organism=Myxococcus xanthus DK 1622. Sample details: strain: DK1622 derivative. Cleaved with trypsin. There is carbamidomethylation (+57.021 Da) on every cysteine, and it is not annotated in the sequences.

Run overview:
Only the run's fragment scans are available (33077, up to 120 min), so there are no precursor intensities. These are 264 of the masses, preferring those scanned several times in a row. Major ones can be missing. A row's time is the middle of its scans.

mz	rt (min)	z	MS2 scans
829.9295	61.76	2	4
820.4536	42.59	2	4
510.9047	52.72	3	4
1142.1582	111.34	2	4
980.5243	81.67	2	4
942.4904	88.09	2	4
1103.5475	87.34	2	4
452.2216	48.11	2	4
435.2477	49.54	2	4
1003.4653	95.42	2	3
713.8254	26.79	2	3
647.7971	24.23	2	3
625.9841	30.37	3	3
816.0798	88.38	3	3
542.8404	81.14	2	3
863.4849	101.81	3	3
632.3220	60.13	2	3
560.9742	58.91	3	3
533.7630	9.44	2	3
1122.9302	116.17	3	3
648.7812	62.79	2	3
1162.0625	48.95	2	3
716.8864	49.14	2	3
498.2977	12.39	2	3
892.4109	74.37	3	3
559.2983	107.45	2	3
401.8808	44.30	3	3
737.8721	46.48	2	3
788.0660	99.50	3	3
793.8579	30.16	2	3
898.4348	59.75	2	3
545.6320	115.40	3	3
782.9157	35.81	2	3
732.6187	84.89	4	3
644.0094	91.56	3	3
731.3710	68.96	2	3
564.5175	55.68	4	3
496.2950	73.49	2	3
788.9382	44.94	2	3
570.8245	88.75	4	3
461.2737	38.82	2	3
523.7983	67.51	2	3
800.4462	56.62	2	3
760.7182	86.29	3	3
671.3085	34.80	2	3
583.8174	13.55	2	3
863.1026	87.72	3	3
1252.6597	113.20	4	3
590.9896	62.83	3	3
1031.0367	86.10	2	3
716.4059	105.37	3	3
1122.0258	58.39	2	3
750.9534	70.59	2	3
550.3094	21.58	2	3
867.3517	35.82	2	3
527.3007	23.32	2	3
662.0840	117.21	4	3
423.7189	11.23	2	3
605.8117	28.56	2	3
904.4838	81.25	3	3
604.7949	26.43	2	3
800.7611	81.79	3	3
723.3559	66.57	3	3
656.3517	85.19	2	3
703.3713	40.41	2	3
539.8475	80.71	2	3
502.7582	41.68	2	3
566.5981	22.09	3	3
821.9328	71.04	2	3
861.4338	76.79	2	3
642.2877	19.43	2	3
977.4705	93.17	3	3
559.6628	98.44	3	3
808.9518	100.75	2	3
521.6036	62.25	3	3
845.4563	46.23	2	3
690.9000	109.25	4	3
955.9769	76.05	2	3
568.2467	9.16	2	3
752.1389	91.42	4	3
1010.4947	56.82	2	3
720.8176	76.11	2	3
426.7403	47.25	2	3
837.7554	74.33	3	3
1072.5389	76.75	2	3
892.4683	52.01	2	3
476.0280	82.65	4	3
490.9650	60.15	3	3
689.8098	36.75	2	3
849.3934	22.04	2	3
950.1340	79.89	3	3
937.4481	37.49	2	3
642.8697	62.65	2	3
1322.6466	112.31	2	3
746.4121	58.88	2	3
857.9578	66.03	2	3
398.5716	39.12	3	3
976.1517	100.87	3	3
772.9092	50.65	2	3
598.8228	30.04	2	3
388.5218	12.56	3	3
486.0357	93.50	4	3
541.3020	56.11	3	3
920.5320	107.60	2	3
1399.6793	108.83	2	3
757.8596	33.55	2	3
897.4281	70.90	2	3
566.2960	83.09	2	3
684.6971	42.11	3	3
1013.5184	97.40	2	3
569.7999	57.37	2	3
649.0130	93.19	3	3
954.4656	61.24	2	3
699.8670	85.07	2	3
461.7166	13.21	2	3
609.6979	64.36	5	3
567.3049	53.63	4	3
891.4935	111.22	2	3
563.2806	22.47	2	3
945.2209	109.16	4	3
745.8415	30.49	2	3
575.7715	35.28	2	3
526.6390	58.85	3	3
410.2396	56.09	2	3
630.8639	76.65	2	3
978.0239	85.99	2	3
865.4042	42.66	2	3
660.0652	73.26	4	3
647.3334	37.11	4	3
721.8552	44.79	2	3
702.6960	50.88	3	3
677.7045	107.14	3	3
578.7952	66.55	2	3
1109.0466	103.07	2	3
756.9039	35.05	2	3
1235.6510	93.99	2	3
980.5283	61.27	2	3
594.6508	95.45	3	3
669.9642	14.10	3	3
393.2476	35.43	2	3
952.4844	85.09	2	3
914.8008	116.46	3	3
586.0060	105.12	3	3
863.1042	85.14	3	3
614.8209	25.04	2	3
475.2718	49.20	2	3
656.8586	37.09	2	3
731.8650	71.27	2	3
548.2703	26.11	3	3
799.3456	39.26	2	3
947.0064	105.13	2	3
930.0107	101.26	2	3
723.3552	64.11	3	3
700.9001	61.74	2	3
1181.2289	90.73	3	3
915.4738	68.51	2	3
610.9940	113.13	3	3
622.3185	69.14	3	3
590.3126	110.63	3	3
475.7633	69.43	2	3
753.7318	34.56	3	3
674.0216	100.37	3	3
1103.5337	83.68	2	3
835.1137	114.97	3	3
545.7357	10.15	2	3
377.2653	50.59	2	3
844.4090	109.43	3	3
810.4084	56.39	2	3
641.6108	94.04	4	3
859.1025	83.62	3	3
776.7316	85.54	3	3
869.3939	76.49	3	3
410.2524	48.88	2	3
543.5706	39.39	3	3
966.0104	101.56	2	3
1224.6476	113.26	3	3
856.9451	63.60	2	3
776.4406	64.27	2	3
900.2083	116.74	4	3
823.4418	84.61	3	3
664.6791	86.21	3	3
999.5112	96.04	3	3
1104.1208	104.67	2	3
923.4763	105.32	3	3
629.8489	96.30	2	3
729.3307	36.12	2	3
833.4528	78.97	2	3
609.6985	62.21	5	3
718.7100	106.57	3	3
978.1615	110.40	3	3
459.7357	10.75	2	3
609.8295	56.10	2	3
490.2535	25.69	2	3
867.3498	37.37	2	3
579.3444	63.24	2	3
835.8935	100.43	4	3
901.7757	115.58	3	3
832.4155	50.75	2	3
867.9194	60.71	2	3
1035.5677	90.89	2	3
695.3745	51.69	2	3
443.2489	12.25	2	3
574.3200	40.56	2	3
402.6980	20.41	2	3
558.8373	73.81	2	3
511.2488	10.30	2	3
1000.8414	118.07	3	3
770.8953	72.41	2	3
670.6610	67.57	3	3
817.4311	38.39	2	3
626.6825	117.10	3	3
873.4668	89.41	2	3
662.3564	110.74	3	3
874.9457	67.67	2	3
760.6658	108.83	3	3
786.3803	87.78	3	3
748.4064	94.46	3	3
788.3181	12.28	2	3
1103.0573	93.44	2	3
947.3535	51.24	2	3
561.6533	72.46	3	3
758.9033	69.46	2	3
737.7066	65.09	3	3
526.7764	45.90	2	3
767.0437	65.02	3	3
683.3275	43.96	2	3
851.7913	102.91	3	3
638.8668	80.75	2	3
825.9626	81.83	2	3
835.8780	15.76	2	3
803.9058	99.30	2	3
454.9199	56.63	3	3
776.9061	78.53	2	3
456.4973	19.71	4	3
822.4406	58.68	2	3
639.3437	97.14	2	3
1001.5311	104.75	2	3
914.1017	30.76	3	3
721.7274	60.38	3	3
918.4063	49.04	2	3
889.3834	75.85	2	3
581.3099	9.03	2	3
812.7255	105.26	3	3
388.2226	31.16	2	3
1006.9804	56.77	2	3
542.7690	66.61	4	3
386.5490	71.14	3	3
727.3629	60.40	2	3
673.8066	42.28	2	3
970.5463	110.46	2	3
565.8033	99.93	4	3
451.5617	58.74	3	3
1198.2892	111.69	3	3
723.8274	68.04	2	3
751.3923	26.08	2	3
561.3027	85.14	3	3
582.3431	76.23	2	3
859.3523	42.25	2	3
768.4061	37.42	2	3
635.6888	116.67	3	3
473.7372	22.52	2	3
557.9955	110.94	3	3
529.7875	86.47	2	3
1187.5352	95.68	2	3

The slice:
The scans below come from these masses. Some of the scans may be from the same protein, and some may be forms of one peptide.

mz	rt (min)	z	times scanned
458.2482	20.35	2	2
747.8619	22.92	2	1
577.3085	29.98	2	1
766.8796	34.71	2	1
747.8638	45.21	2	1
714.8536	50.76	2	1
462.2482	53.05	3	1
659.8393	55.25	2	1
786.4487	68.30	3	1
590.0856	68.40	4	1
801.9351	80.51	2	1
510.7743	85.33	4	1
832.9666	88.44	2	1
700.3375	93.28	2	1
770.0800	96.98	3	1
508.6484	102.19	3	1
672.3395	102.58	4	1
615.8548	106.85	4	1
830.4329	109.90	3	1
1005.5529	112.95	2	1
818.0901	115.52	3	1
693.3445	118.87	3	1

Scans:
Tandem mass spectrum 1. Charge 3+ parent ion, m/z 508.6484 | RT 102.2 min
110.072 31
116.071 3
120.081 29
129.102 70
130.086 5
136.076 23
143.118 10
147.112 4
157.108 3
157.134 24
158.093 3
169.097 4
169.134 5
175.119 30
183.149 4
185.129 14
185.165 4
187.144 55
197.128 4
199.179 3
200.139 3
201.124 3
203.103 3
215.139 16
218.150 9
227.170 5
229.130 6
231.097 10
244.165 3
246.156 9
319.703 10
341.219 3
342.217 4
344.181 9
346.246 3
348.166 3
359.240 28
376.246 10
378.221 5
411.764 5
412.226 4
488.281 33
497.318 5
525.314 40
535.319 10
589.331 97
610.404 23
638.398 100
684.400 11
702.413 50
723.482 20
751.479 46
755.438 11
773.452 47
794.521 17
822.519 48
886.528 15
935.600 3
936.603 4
Sequence: RPASLLLALTELAR
Reliability: almost certain, 99%
From: Tetratricopeptide repeat protein (MXAN_6419, Q1CYI0)
Fragment assignments:
  157.108 y1-H2O
  157.134 internal LA-CO
  158.093 y1-NH3
  169.097 internal PA
  175.119 y1
  185.129 internal LA
  187.144 internal LT-CO
  197.128 internal LT-H2O
  201.124 internal SL
  203.103 internal TE-CO
  215.139 internal LT
  229.130 y2-NH3
  231.097 internal TE
  246.156 y2
  319.703 b6^2+
  342.217 y3-NH3
  344.181 internal LTE
  359.240 y3
  376.246 b7^2+
  378.221 y7-H2O^2+
  411.764 b8^2+
  412.226 b4
  488.281 y4
  497.318 a5
  525.314 b5
  589.331 y5
  610.404 a6
  638.398 b6
  684.400 y6-H2O
  702.413 y6
  723.482 a7
  751.479 b7
  755.438 y7-H2O
  773.452 y7
  794.521 a8
  822.519 b8
  886.528 y8
  935.600 b9
  936.603 b9 13C

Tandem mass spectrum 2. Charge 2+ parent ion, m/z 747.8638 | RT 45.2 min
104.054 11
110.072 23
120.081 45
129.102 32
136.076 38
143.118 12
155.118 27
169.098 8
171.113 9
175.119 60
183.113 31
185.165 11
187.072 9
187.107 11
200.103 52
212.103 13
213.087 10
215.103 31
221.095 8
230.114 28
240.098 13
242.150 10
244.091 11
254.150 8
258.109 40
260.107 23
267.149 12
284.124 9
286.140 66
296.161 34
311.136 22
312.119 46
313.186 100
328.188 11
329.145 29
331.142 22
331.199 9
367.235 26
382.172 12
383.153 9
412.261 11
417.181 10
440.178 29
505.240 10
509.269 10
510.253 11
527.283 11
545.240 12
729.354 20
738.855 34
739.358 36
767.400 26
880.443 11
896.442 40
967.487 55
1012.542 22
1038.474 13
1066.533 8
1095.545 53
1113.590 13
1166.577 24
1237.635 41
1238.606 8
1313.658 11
Sequence: QEAAGAAESYLSAAR
Reliability: almost certain, 99%
From: Tetratricopeptide repeat protein (MXAN_6419, Q1CYI0)
Fragment assignments:
  136.076 immonium Y
  175.119 y1
  200.103 internal AAG
  230.114 a2
  240.098 b2-H2O
  258.109 b2
  311.136 b3-H2O
  312.119 b3-NH3
  329.145 b3
  382.172 b4-H2O
  383.153 b4-NH3
  440.178 b5-NH3
  738.855 prec-H2O^2+
  739.358 prec-NH3^2+
  767.400 y7
  896.442 y8
  967.487 y9
  1095.545 y11
  1166.577 y12
  1237.635 y13

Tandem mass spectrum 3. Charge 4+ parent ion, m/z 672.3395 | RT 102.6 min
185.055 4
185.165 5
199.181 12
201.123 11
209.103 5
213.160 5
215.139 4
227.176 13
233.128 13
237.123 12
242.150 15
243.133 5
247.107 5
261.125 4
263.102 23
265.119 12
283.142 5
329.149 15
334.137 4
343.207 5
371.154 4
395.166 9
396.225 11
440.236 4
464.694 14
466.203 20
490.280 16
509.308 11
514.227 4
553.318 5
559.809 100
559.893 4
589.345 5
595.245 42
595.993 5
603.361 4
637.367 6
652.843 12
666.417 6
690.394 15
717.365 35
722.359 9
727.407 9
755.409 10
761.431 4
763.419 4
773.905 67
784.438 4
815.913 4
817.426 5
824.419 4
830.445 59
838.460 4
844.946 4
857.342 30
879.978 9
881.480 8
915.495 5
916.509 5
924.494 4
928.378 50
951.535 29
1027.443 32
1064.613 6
Sequence: HADAAEFDAVLLEADPFREPVFAR
Reliability: almost certain, 98%
From: Tetratricopeptide repeat protein (MXAN_6419, Q1CYI0)
Fragment assignments:
  185.165 internal VL-CO
  199.181 internal LL-CO
  209.103 b2
  213.160 internal VL
  215.139 internal LE-CO
  227.176 internal LL
  243.133 internal LE
  263.102 internal FD
  334.137 internal FDA
  395.166 b4
  464.694 b9^2+
  466.203 b5
  514.227 b10^2+
  559.809 y9^2+
  589.345 y5
  595.245 b6
  652.843 y11^2+
  717.365 y12^2+
  773.905 y13^2+
  830.445 y14^2+
  857.342 b8
  879.978 y15^2+
  915.495 y16^2+
  928.378 b9
  1027.443 b10

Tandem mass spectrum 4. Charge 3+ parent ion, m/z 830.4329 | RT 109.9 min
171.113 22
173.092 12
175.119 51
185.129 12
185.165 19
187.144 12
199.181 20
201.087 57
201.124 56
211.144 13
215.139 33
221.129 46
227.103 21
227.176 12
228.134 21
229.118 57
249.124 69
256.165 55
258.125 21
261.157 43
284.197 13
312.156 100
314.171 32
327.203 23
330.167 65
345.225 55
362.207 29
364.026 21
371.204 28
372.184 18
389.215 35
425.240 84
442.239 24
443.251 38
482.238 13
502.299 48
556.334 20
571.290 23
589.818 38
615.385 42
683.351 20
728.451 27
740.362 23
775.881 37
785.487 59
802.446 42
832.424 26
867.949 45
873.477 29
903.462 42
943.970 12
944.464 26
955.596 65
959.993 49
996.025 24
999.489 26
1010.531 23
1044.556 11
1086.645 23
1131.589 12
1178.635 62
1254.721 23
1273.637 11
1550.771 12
Sequence: EALWALAALADADPAHASALADGLR
Reliability: almost certain, 99%
From: Tetratricopeptide repeat protein (MXAN_6419, Q1CYI0)
Fragment assignments:
  173.092 a2
  175.119 y1
  201.087 b2
  256.165 internal ALA
  314.171 b3
  327.203 internal ALAA
  345.225 y3
  442.239 y4-H2O
  482.238 b4-H2O
  571.290 b5
  589.818 y12^2+
  740.362 y15^2+
  775.881 y16^2+
  802.446 y8
  832.424 y17^2+
  867.949 y18^2+
  873.477 y9
  903.462 y19^2+
  1010.531 y10
  1178.635 y12
  1550.771 y16

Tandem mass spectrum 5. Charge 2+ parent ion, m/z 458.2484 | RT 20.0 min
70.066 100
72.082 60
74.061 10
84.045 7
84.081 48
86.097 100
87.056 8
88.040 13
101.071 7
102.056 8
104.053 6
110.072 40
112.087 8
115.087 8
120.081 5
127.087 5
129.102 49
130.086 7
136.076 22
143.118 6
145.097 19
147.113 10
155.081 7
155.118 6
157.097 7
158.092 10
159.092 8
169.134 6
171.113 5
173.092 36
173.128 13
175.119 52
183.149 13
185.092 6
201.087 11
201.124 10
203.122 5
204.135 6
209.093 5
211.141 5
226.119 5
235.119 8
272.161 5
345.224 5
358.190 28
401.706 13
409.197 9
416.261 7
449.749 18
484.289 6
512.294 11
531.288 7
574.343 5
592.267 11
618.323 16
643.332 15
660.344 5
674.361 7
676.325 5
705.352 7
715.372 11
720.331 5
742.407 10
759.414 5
Sequence: LSPSDAAVR
Reliability: almost certain, 99%
From: Tetratricopeptide repeat protein (MXAN_6419, Q1CYI0)
Fragment assignments:
  70.066 immonium P
  72.082 immonium V
  86.097 immonium L/I
  88.040 immonium D
  112.087 immonium R-NH3
  143.118 internal AV-CO
  157.097 internal SP-CO
  158.092 y1-NH3
  171.113 internal AV
  173.128 a2
  175.119 y1
  185.092 internal SP
  201.124 b2
  345.224 y3
  358.190 y7^2+
  401.706 y8^2+
  416.261 y4
  531.288 y5
  618.323 y6
  715.372 y7

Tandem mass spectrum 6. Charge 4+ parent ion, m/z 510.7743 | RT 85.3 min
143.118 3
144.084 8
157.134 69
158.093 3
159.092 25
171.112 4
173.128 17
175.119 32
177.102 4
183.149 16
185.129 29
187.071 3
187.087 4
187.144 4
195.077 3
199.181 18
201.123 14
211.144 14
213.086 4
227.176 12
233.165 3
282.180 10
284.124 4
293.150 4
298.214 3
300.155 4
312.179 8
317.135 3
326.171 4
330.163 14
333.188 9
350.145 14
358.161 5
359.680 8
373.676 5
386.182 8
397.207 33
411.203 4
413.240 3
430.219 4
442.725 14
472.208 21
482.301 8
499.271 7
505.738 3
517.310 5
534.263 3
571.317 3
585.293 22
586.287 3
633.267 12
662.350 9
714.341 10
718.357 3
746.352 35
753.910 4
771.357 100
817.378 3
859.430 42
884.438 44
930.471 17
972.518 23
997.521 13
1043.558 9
Sequence: LAPDHPDALLLLGELCHR
Reliability: almost certain, 99%
From: Tetratricopeptide repeat protein (MXAN_6419, Q1CYI0)
Fragment assignments:
  143.118 internal LG-CO
  157.134 a2
  158.093 y1-NH3
  171.112 internal LG
  175.119 y1
  185.129 b2
  187.071 internal DA
  199.181 internal LL-CO
  213.086 internal PD
  227.176 internal LL
  282.180 b3
  284.124 internal APD
  293.150 y4^2+
  298.214 internal ALL
  300.155 internal DAL
  312.179 y2
  350.145 internal PDH
  373.676 b7^2+
  386.182 y6^2+
  397.207 b4
  413.240 internal DALL
  442.725 y7^2+
  472.208 y3
  499.271 y8^2+
  534.263 b5
  585.293 y4
  633.267 internal PDHPDA
  714.341 y5
  718.357 a7
  746.352 b7
  753.910 y13^2+
  771.357 y6
  817.378 b8
  884.438 y7
  930.471 b9
  997.521 y8
  1043.558 b10

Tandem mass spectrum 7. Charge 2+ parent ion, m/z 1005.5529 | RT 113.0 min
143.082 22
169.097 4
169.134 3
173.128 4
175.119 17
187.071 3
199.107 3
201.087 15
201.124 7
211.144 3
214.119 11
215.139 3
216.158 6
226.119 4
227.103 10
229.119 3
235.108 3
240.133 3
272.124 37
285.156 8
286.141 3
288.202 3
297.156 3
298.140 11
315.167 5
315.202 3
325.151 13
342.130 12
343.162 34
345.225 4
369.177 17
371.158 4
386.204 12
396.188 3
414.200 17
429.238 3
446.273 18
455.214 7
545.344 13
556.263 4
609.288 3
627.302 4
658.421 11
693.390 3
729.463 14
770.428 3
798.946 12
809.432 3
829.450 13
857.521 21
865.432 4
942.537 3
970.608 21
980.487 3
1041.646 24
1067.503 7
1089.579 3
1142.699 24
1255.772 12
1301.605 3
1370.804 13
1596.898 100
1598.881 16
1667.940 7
Sequence: AAEAAPEDLTALQALVTGLR
Reliability: highly likely, 90%
From: Tetratricopeptide repeat protein (MXAN_6419, Q1CYI0)
Fragment assignments:
  143.082 b2
  169.097 internal AP
  173.128 internal VT-CO
  175.119 y1
  199.107 internal PE-CO
  201.087 internal AE
  201.124 internal VT
  215.139 internal LT
  227.103 internal PE
  229.119 internal DL
  240.133 internal AAP
  272.124 b3
  288.202 y2
  298.140 internal APE
  315.167 a4
  325.151 b4-H2O
  342.130 internal PED
  343.162 b4
  345.225 y3
  369.177 internal EAAP
  386.204 a5
  396.188 b5-H2O
  414.200 b5
  446.273 y4
  455.214 internal PEDL
  545.344 y5
  556.263 internal PEDLT
  627.302 internal PEDLTA
  658.421 y6
  729.463 y7
  798.946 y15^2+
  857.521 y8
  970.608 y9
  1041.646 y10
  1142.699 y11
  1255.772 y12
  1370.804 y13
  1596.898 y15
  1667.940 y16

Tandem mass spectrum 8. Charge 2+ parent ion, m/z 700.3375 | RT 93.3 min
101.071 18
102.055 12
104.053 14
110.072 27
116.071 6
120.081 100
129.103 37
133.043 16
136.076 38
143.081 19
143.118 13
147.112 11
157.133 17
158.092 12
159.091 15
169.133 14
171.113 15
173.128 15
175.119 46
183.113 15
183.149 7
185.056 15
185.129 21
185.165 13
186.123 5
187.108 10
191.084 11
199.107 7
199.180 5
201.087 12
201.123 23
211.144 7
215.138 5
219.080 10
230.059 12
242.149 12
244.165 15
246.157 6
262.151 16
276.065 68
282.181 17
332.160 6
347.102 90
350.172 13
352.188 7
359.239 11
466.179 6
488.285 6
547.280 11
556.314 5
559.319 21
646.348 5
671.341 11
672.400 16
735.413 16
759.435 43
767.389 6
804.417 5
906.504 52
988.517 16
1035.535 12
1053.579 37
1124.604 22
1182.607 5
Sequence: CDAFFSLAELAR
Reliability: almost certain, 99%
From: Tetratricopeptide repeat protein (MXAN_6419, Q1CYI0)
Fragment assignments:
  102.055 immonium E
  120.081 immonium F
  133.043 a1
  157.133 internal LA-CO
  158.092 y1-NH3
  173.128 internal SL-CO
  175.119 y1
  183.113 internal SL-H2O
  185.129 internal LA
  201.087 internal AE
  201.123 internal SL
  246.157 y2
  276.065 b2
  347.102 b3
  359.239 y3
  488.285 y4
  559.319 y5
  672.400 y6
  759.435 y7
  906.504 y8
  1053.579 y9
  1124.604 y10

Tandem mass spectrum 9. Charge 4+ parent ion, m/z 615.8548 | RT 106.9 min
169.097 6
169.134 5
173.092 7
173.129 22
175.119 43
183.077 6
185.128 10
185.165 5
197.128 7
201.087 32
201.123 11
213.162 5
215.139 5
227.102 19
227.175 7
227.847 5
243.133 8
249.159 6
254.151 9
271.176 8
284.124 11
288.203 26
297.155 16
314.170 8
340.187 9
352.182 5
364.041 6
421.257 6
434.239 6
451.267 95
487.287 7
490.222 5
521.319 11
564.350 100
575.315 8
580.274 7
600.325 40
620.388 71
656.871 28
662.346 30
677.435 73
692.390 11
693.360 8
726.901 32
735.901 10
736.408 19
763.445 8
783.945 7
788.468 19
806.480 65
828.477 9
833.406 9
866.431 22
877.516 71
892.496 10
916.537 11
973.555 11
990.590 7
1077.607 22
Sequence: KAHALVPAQGPELASLAELLYLR
Reliability: almost certain, 99%
From: Tetratricopeptide repeat protein (MXAN_6419, Q1CYI0)
Fragment assignments:
  169.097 internal PA
  169.134 internal VP-CO
  173.092 internal AE-CO
  173.129 internal SL-CO
  175.119 y1
  183.077 internal AE-H2O
  185.128 internal AL
  197.128 internal VP
  201.087 internal AE
  201.123 internal SL
  215.139 internal EL-CO
  227.102 internal PE
  227.175 internal LL
  243.133 internal EL
  271.176 y2-NH3
  284.124 internal GPE
  288.203 y2
  297.155 internal PAQ
  314.170 internal ELA
  340.187 internal PEL
  421.257 internal HALV
  434.239 y3-NH3
  451.267 y3
  487.287 b10^2+
  521.319 b5
  564.350 y4
  580.274 internal PAQGPE
  600.325 b12^2+
  620.388 b6
  656.871 b13^2+
  677.435 y5
  692.390 b14^2+
  726.901 b15-H2O^2+
  735.901 b15^2+
  806.480 y6
  877.516 y7
  892.496 b18^2+
  916.537 b9
  973.555 b10
  990.590 y8

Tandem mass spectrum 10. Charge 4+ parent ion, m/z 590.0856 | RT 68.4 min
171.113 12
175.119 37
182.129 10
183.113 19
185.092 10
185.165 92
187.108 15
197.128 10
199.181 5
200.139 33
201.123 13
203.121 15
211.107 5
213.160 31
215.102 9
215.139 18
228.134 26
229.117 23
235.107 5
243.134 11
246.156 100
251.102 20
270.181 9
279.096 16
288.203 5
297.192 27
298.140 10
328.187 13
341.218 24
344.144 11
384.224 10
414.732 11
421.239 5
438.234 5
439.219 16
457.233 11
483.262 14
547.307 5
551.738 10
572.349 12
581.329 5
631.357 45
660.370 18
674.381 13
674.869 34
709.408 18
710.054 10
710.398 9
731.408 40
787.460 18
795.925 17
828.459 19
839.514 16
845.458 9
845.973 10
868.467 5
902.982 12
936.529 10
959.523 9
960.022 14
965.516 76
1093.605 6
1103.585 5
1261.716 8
Sequence: LVQVLDVELSPAKPHASLVDAR
Reliability: almost certain, 99%
From: Transcriptional regulator, AraC family (MXAN_0631, Q1DEM4)
Fragment assignments:
  175.119 y1
  183.113 internal LS-H2O
  185.092 internal SP
  185.165 a2
  187.108 internal DV-CO
  200.139 internal AK
  201.123 internal LS
  213.160 b2
  215.102 internal DV
  215.139 internal EL-CO
  228.134 internal VQ
  229.117 internal LD
  243.134 internal EL
  246.156 y2
  297.192 internal PAK
  328.187 internal VLD
  341.218 b3
  344.144 internal DVE
  384.224 internal SPAK
  421.239 y12^3+
  483.262 y9^2+
  547.307 y10^2+
  631.357 y12^2+
  660.370 y6
  674.869 y13^2+
  731.408 y7
  795.925 y15^2+
  845.458 y16^2+
  868.467 y8
  902.982 y17^2+
  959.523 y18^2+
  960.022 y18^2+ 13C
  965.516 y9
  1093.605 y10
  1261.716 y12

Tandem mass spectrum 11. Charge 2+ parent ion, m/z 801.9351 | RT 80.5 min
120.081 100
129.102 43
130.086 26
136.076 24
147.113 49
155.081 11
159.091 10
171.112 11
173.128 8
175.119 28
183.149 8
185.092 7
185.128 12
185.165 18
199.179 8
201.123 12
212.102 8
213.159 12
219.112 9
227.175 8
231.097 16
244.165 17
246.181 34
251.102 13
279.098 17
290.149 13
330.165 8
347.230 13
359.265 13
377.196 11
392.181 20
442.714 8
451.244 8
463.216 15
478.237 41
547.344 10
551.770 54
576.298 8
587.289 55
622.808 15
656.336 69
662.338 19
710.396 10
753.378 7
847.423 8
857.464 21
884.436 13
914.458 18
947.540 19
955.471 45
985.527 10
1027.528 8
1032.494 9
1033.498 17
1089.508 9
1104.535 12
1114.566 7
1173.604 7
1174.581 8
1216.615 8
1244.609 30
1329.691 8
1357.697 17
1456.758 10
Sequence: RLEAADPMAFAALVK
Reliability: almost certain, 99%
From: Transcriptional regulator, AraC family (MXAN_0631, Q1DEM4)
Fragment assignments:
  120.081 immonium F
  129.102 y1-H2O
  130.086 y1-NH3
  147.113 y1
  185.128 internal AL
  185.165 internal LV-CO
  213.159 internal LV
  219.112 internal AF
  246.181 y2
  290.149 internal AFA
  359.265 y3
  377.196 b7^2+
  442.714 b8^2+
  478.237 b9^2+
  551.770 b10^2+
  587.289 b11^2+
  622.808 b12^2+
  656.336 b6
  884.436 b8
  947.540 y9
  955.471 b9
  1216.615 a12
  1244.609 b12
  1329.691 a13
  1357.697 b13
  1456.758 b14
Probably mixed in: FFRPNPTGDGTTEQFYTVSIK [z=3] - y3 347.230, b3 451.244, y5 547.344, b5 662.338, b9 1032.494, b10 1089.508

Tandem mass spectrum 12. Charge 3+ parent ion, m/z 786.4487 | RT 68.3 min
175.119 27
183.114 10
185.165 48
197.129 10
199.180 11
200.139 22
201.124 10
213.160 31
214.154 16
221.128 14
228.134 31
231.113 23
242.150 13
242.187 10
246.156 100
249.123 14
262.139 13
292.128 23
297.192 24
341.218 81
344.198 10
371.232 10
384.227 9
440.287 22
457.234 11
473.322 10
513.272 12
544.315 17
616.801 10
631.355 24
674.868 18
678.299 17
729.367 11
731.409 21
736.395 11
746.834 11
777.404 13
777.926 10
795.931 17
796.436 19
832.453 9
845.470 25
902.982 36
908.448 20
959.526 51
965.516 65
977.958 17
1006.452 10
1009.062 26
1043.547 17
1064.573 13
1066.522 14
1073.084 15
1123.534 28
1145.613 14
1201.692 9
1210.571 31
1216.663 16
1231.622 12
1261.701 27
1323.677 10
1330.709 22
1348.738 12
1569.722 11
Same neutral mass as scan 10, in a different charge state and at about the same time. Recurring here: scan 10's y9, y12, y12^2+, y13^2+, y15^2+, y16^2+, y17^2+ and y18^2+.
Sequence: LVQVLDVELSPAKPHASLVDAR
Reliability: highly likely, 90%
From: Transcriptional regulator, AraC family (MXAN_0631, Q1DEM4)
Fragment assignments:
  175.119 y1
  183.114 internal LS-H2O
  185.165 a2
  200.139 internal AK
  201.124 internal LS
  213.160 b2
  228.134 internal VQ
  246.156 y2
  297.192 internal PAK
  341.218 b3
  371.232 internal ASLV
  384.227 internal SPAK
  440.287 b4
  631.355 y12^2+
  674.868 y13^2+
  731.409 y7
  795.931 y15^2+
  796.436 y15^2+ 13C
  845.470 y16^2+
  902.982 y17^2+
  959.526 y18^2+
  965.516 y9
  1009.062 y19^2+
  1064.573 y20-NH3^2+
  1073.084 y20^2+
  1261.701 y12
  1330.709 y13-H2O
  1348.738 y13

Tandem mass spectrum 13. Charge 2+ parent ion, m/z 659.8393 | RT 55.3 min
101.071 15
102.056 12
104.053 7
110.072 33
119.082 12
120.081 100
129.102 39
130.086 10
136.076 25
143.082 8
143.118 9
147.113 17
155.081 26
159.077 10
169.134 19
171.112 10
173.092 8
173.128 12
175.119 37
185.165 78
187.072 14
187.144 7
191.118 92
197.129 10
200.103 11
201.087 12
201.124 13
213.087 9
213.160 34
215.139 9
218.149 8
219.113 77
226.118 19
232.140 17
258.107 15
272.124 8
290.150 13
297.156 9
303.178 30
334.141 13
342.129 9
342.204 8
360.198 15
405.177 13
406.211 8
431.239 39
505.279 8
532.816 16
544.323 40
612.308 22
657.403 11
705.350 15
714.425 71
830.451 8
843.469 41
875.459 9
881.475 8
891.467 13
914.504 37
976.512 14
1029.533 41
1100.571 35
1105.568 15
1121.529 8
Sequence: AFADAEGLIAQGR
Reliability: almost certain, 99%
From: Tetratricopeptide repeat protein (MXAN_6419, Q1CYI0)
Fragment assignments:
  101.071 immonium Q
  102.056 immonium E
  120.081 immonium F
  143.118 internal GL-CO
  159.077 internal AD-CO
  171.112 internal GL
  173.092 internal AE-CO
  175.119 y1
  187.072 internal AD
  191.118 a2
  200.103 internal AQ
  201.087 internal AE
  219.113 b2
  232.140 y2
  258.107 internal ADA
  290.150 b3
  334.141 internal FAD
  360.198 y3
  405.177 b4
  431.239 y4
  544.323 y5
  657.403 y6
  714.425 y7
  843.469 y8
  914.504 y9
  1029.533 y10
  1100.571 y11

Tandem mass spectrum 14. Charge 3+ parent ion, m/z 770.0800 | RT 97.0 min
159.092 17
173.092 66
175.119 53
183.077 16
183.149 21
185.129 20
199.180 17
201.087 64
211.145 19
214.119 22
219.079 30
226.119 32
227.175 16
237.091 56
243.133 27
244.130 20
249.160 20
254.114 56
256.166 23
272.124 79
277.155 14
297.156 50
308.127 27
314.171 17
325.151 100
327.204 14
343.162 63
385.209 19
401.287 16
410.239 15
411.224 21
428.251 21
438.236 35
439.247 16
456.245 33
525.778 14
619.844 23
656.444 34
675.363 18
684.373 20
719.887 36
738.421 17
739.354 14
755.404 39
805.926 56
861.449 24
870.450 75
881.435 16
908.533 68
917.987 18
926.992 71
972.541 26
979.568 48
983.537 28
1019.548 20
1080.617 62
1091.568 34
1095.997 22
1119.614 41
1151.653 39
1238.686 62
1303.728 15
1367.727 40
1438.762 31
Sequence: EAAALLETAAESATAHDAALLLR
Reliability: almost certain, 99%
From: Tetratricopeptide repeat protein (MXAN_6419, Q1CYI0)
Fragment assignments:
  173.092 a2
  175.119 y1
  183.077 b2-H2O
  185.129 internal AL
  199.180 internal LL-CO
  201.087 b2
  214.119 internal AAA
  227.175 internal LL
  243.133 internal LE
  244.130 a3
  254.114 b3-H2O
  256.166 internal AAL
  272.124 b3
  325.151 b4-H2O
  327.204 internal AAAL
  343.162 b4
  401.287 y3
  428.251 a5
  438.236 b5-H2O
  456.245 b5
  619.844 y12^2+
  656.444 y6
  675.363 y13-H2O^2+
  684.373 y13^2+
  719.887 y14^2+
  755.404 y15^2+
  805.926 y16^2+
  861.449 y17-H2O^2+
  870.450 b9
  908.533 y8
  917.987 y18-H2O^2+
  926.992 y18^2+
  979.568 y9
  983.537 y19^2+
  1080.617 y10
  1151.653 y11
  1238.686 y12
  1367.727 y13
  1438.762 y14

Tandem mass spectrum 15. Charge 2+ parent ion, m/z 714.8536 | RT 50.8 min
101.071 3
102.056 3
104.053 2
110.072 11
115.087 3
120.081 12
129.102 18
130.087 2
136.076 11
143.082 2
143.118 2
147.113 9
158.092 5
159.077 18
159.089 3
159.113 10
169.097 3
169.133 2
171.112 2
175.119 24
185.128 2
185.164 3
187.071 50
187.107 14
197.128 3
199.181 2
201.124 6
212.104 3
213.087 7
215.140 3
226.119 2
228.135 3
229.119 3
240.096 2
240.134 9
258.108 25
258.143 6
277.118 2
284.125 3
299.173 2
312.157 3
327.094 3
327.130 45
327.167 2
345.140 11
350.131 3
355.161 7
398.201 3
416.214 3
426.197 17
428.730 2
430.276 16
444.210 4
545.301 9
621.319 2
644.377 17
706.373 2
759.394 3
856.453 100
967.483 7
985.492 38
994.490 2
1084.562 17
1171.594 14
Sequence: DAASVEPDVDAALR
Reliability: almost certain, 99%
From: Tetratricopeptide repeat protein (MXAN_6419, Q1CYI0)
Fragment assignments:
  102.056 immonium E
  115.087 internal AA-CO
  143.082 internal AA
  158.092 y1-NH3
  159.077 a2
  159.113 internal SV-CO
  169.097 internal SV-H2O
  175.119 y1
  185.128 internal AL
  187.071 b2
  187.107 internal SV
  201.124 internal VE-CO
  213.087 internal PD
  229.119 internal VE
  240.096 b3-H2O
  240.134 internal ASV-H2O
  258.108 b3
  258.143 internal ASV
  312.157 internal PDV
  327.130 b4-H2O
  345.140 b4
  416.214 a5
  426.197 b5-H2O
  428.730 y8^2+
  430.276 y4
  444.210 b5
  545.301 y5
  644.377 y6
  759.394 y7
  856.453 y8
  967.483 y9-H2O
  985.492 y9
  1084.562 y10
  1171.594 y11

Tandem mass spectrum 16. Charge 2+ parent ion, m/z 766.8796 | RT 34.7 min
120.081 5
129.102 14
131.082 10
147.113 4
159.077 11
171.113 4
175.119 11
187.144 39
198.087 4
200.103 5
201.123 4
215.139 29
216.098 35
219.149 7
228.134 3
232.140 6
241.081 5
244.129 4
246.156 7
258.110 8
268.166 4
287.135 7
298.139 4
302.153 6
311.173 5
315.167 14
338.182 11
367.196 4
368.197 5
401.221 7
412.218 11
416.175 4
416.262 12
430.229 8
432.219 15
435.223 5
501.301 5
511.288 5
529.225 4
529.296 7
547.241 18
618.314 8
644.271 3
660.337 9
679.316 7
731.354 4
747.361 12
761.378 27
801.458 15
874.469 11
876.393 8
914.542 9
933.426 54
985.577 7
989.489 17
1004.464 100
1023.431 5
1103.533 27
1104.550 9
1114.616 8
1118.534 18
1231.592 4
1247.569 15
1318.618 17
Sequence: TLSQVAGEESDAVAR
Reliability: almost certain, 99%
From: Tetratricopeptide repeat protein (MXAN_6419, Q1CYI0)
Fragment assignments:
  171.113 internal VA
  175.119 y1
  187.144 a2
  198.087 internal SQ-H2O
  201.123 internal LS
  215.139 b2
  216.098 internal SQ
  228.134 internal QV
  246.156 y2
  258.110 internal AGE
  315.167 internal SQV
  412.218 b4-H2O
  416.262 y4
  430.229 b4
  501.301 a5
  511.288 b5-H2O
  529.296 b5
  618.314 y6
  747.361 y7
  933.426 y9
  1004.464 y10
  1103.533 y11
  1231.592 y12
  1318.618 y13
Probably mixed in: SAQEEDITIDAEGR [z=2] - b2 159.077, y2 232.140, b3 287.135, b4 416.175, y4 432.219, y7 761.378, y9 989.489, y10 1118.534, y11 1247.569

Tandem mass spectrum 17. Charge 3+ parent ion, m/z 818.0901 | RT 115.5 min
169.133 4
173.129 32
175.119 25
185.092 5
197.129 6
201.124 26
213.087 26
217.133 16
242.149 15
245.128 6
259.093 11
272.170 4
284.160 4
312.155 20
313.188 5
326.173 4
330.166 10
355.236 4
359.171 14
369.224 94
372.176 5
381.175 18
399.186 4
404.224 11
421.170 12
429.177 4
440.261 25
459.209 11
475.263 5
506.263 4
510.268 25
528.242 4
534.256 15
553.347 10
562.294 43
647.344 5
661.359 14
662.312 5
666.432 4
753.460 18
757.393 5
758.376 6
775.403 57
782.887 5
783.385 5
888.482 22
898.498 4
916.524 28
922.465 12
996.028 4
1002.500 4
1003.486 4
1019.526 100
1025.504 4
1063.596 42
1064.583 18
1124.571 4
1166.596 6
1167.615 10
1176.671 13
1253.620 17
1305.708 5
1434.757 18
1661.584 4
Sequence: ISDFALQIPDVSFPFNVSAGATR
Reliability: almost certain, 99%
From: Tetratricopeptide repeat protein (MXAN_6419, Q1CYI0)
Fragment assignments:
  173.129 a2
  175.119 y1
  185.092 internal PD-CO
  201.124 b2
  213.087 internal PD
  217.133 internal FP-CO
  242.149 internal LQ
  245.128 internal FP
  312.155 internal PDV
  313.188 internal ALQ
  326.173 internal IPD
  355.236 internal LQI
  359.171 internal PFN
  399.186 internal PDVS
  404.224 y4
  421.170 internal SDFA
  475.263 y5
  506.263 a5
  510.268 y10^2+
  534.256 b5
  562.294 y6
  647.344 b6
  661.359 y7
  757.393 b7-H2O
  758.376 b7-NH3
  775.403 b7
  782.887 y15^2+
  783.385 y15^2+ 13C
  888.482 b8
  922.465 y9
  1002.500 y10-NH3
  1019.526 y10
  1166.596 y11
  1253.620 y12
Probably mixed in: TVEELFYSLLAPPR [z=2] - y2 272.170, b3 330.166, y3 369.224, y4 440.261, b4 459.209, y5 553.347, y6 666.432, y7 753.460, y8 916.524, y9 1063.596, y10 1176.671, y12 1434.757

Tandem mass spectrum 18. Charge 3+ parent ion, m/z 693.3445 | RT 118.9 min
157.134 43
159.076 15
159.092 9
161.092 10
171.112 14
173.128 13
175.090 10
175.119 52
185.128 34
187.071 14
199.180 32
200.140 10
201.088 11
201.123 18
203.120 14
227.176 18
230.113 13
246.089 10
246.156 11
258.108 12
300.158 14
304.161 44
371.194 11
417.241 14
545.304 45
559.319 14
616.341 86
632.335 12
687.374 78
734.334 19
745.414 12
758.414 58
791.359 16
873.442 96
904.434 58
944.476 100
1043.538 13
Sequence: LADAYEALGMVADAAAQLER
Reliability: almost certain, 99%
From: Tetratricopeptide repeat protein (MXAN_6419, Q1CYI0)
Fragment assignments:
  157.134 a2
  159.076 internal AD-CO
  171.112 internal LG
  175.119 y1
  185.128 b2
  187.071 internal AD
  201.088 internal EA
  258.108 internal ADA
  300.158 b3
  304.161 y2
  371.194 b4
  417.241 y3
  545.304 y4
  616.341 y5
  687.374 y6
  734.334 b7
  758.414 y7
  873.442 y8
  904.434 b9
  944.476 y9
  1043.538 y10

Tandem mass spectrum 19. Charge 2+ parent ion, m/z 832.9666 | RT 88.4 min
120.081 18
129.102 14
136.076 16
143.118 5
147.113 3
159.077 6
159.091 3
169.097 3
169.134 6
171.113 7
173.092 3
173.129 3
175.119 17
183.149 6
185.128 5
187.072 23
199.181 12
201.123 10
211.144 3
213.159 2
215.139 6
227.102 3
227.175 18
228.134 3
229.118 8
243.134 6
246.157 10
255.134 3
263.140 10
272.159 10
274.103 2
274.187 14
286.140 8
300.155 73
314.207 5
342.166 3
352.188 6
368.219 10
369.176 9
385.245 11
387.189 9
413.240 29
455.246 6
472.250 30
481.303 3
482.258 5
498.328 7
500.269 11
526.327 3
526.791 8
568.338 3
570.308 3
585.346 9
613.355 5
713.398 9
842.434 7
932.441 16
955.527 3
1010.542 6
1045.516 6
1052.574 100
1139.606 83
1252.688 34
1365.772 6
Sequence: GELLLSPLEQLPEAR
Reliability: almost certain, 99%
From: Tetratricopeptide repeat protein (MXAN_6419, Q1CYI0)
Fragment assignments:
  159.077 a2
  173.129 internal LS-CO
  175.119 y1
  183.149 internal PL-CO
  187.072 b2
  199.181 internal LL-CO
  201.123 internal LS
  211.144 internal PL
  215.139 internal EL-CO
  227.102 internal PE
  227.175 internal LL
  243.134 internal EL
  246.157 y2
  272.159 a3
  300.155 b3
  314.207 internal LLS
  385.245 a4
  413.240 b4
  472.250 y4
  498.328 a5
  526.327 b5
  526.791 y9^2+
  570.308 y10^2+
  613.355 b6
  713.398 y6
  842.434 y7
  955.527 y8
  1052.574 y9
  1139.606 y10
  1252.688 y11
  1365.772 y12

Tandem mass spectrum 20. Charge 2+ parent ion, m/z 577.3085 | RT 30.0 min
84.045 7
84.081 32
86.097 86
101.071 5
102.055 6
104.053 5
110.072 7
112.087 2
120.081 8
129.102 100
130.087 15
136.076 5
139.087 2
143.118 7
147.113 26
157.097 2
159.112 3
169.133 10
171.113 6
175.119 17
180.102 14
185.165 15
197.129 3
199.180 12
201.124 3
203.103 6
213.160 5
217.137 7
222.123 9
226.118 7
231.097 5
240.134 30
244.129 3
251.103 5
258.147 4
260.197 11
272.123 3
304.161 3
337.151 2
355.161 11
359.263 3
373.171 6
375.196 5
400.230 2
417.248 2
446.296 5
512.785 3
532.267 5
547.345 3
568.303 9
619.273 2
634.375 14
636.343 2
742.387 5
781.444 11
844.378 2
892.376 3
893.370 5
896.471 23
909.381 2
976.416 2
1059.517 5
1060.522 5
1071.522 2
Sequence: EKDFSTSVLK
Reliability: almost certain, 99%
From: Transcriptional regulator, AraC family (MXAN_0631, Q1DEM4)
Fragment assignments:
  84.045 immonium E-H2O
  84.081 immonium K-NH3
  86.097 immonium L/I
  102.055 a1
  120.081 immonium F
  129.102 y1-H2O
  130.087 y1-NH3
  147.113 y1
  185.165 internal VL-CO
  213.160 internal VL
  240.134 b2-H2O
  244.129 internal KD
  258.147 b2
  260.197 y2
  355.161 b3-H2O
  359.263 y3
  373.171 b3
  446.296 y4
  512.785 y9^2+
  547.345 y5
  568.303 prec-H2O^2+
  634.375 y6
  781.444 y7
  896.471 y8

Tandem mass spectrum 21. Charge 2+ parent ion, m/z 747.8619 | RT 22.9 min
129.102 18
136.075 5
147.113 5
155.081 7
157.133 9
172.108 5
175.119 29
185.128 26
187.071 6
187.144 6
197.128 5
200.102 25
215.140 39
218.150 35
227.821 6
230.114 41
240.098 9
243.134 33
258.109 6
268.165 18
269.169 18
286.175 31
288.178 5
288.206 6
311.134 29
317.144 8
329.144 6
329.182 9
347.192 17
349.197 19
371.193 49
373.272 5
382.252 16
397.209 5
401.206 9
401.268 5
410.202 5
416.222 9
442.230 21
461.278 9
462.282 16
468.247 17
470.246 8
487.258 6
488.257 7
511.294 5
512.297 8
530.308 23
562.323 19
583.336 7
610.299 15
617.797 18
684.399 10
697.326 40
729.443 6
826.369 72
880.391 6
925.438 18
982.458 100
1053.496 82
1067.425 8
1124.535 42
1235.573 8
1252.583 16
Sequence: LEQAAGVESGNTYR
Reliability: almost certain, 99%
From: Tetratricopeptide repeat protein (MXAN_6419, Q1CYI0)
Fragment assignments:
  136.075 immonium Y
  172.108 internal QA-CO
  175.119 y1
  200.102 internal QA
  215.140 a2
  230.114 internal EQ-CO
  240.098 internal EQ-H2O
  243.134 b2
  258.109 internal EQ
  311.134 internal EQA-H2O
  329.144 internal EQA
  371.193 b3
  442.230 b4
  610.299 y5
  617.797 y12-H2O^2+
  697.326 y6
  826.369 y7
  925.438 y8
  982.458 y9
  1053.496 y10
  1124.535 y11
  1235.573 y12-NH3
  1252.583 y12

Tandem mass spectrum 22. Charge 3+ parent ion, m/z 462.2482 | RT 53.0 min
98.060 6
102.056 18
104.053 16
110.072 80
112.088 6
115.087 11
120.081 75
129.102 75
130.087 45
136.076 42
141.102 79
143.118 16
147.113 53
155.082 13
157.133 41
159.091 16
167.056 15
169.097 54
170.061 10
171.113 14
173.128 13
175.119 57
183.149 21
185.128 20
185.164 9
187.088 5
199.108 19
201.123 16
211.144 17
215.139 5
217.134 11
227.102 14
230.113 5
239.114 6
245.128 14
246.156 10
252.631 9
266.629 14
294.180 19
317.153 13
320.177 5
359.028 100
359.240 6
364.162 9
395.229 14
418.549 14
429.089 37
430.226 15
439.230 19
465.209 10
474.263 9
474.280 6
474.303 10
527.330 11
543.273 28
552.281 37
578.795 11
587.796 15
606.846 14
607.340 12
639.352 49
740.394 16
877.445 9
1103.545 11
Sequence: LPAPEHTPFTFK
Reliability: almost certain, 99%
From: Tetratricopeptide repeat protein (MXAN_6419, Q1CYI0)
Fragment assignments:
  102.056 immonium E
  110.072 immonium H
  120.081 immonium F
  129.102 y1-H2O
  130.087 y1-NH3
  147.113 y1
  183.149 a2
  211.144 b2
  294.180 y2
  320.177 y5^2+
  364.162 internal PEH
  395.229 y3
  430.226 y7-H2O^2+
  439.230 y7^2+
  465.209 internal PEHT
  543.273 y9-H2O^2+
  552.281 y9^2+
  578.795 y10-H2O^2+
  587.796 y10^2+
  639.352 y5
  740.394 y6
  877.445 y7
  1103.545 y9

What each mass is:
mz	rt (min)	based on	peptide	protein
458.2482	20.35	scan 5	LSPSDAAVR	Tetratricopeptide repeat protein (Q1CYI0)
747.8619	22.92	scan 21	LEQAAGVESGNTYR	Tetratricopeptide repeat protein (Q1CYI0)
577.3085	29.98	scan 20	EKDFSTSVLK	Transcriptional regulator, AraC family (Q1DEM4)
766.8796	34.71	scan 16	TLSQVAGEESDAVAR	Tetratricopeptide repeat protein (Q1CYI0)
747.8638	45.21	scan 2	QEAAGAAESYLSAAR	Tetratricopeptide repeat protein (Q1CYI0)
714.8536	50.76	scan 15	DAASVEPDVDAALR	Tetratricopeptide repeat protein (Q1CYI0)
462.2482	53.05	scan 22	LPAPEHTPFTFK	Tetratricopeptide repeat protein (Q1CYI0)
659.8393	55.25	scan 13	AFADAEGLIAQGR	Tetratricopeptide repeat protein (Q1CYI0)
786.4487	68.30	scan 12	LVQVLDVELSPAKPHASLVDAR	Transcriptional regulator, AraC family (Q1DEM4)
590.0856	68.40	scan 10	LVQVLDVELSPAKPHASLVDAR	Transcriptional regulator, AraC family (Q1DEM4)
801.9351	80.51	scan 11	RLEAADPMAFAALVK	Transcriptional regulator, AraC family (Q1DEM4)
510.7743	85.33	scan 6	LAPDHPDALLLLGELCHR	Tetratricopeptide repeat protein (Q1CYI0)
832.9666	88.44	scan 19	GELLLSPLEQLPEAR	Tetratricopeptide repeat protein (Q1CYI0)
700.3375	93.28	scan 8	CDAFFSLAELAR	Tetratricopeptide repeat protein (Q1CYI0)
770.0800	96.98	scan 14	EAAALLETAAESATAHDAALLLR	Tetratricopeptide repeat protein (Q1CYI0)
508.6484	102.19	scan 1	RPASLLLALTELAR	Tetratricopeptide repeat protein (Q1CYI0)
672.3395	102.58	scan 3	HADAAEFDAVLLEADPFREPVFAR	Tetratricopeptide repeat protein (Q1CYI0)
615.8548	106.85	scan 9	KAHALVPAQGPELASLAELLYLR	Tetratricopeptide repeat protein (Q1CYI0)
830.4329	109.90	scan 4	EALWALAALADADPAHASALADGLR	Tetratricopeptide repeat protein (Q1CYI0)
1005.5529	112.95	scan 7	AAEAAPEDLTALQALVTGLR	Tetratricopeptide repeat protein (Q1CYI0)
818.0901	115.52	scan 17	ISDFALQIPDVSFPFNVSAGATR	Tetratricopeptide repeat protein (Q1CYI0)
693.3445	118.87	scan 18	LADAYEALGMVADAAAQLER	Tetratricopeptide repeat protein (Q1CYI0)

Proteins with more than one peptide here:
- Scans 1, 2, 3, 4, 5, 6, 7, 8, 9, 13, 14, 15, 16, 17, 18, 19, 21 and 22: 18 peptides of Tetratricopeptide repeat protein (MXAN_6419, Q1CYI0). These scans cover residues 45-67, 119-130, 251-263, 457-474, 1272-1285, 1349-1360, 1485-1493, 1508-1530, 1551-1573, 1979-2002, 2027-2041, 2343-2362, 2484-2497, 2612-2636, 2762-2776, 2784-2798, 2838-2851 and 2854-2873 of its 3182 residues.
- Scans 10, 11, 12 and 20: 3 peptides of Transcriptional regulator, AraC family (MXAN_0631, Q1DEM4). These scans cover residues 4-40 and 46-55 of its 257 residues.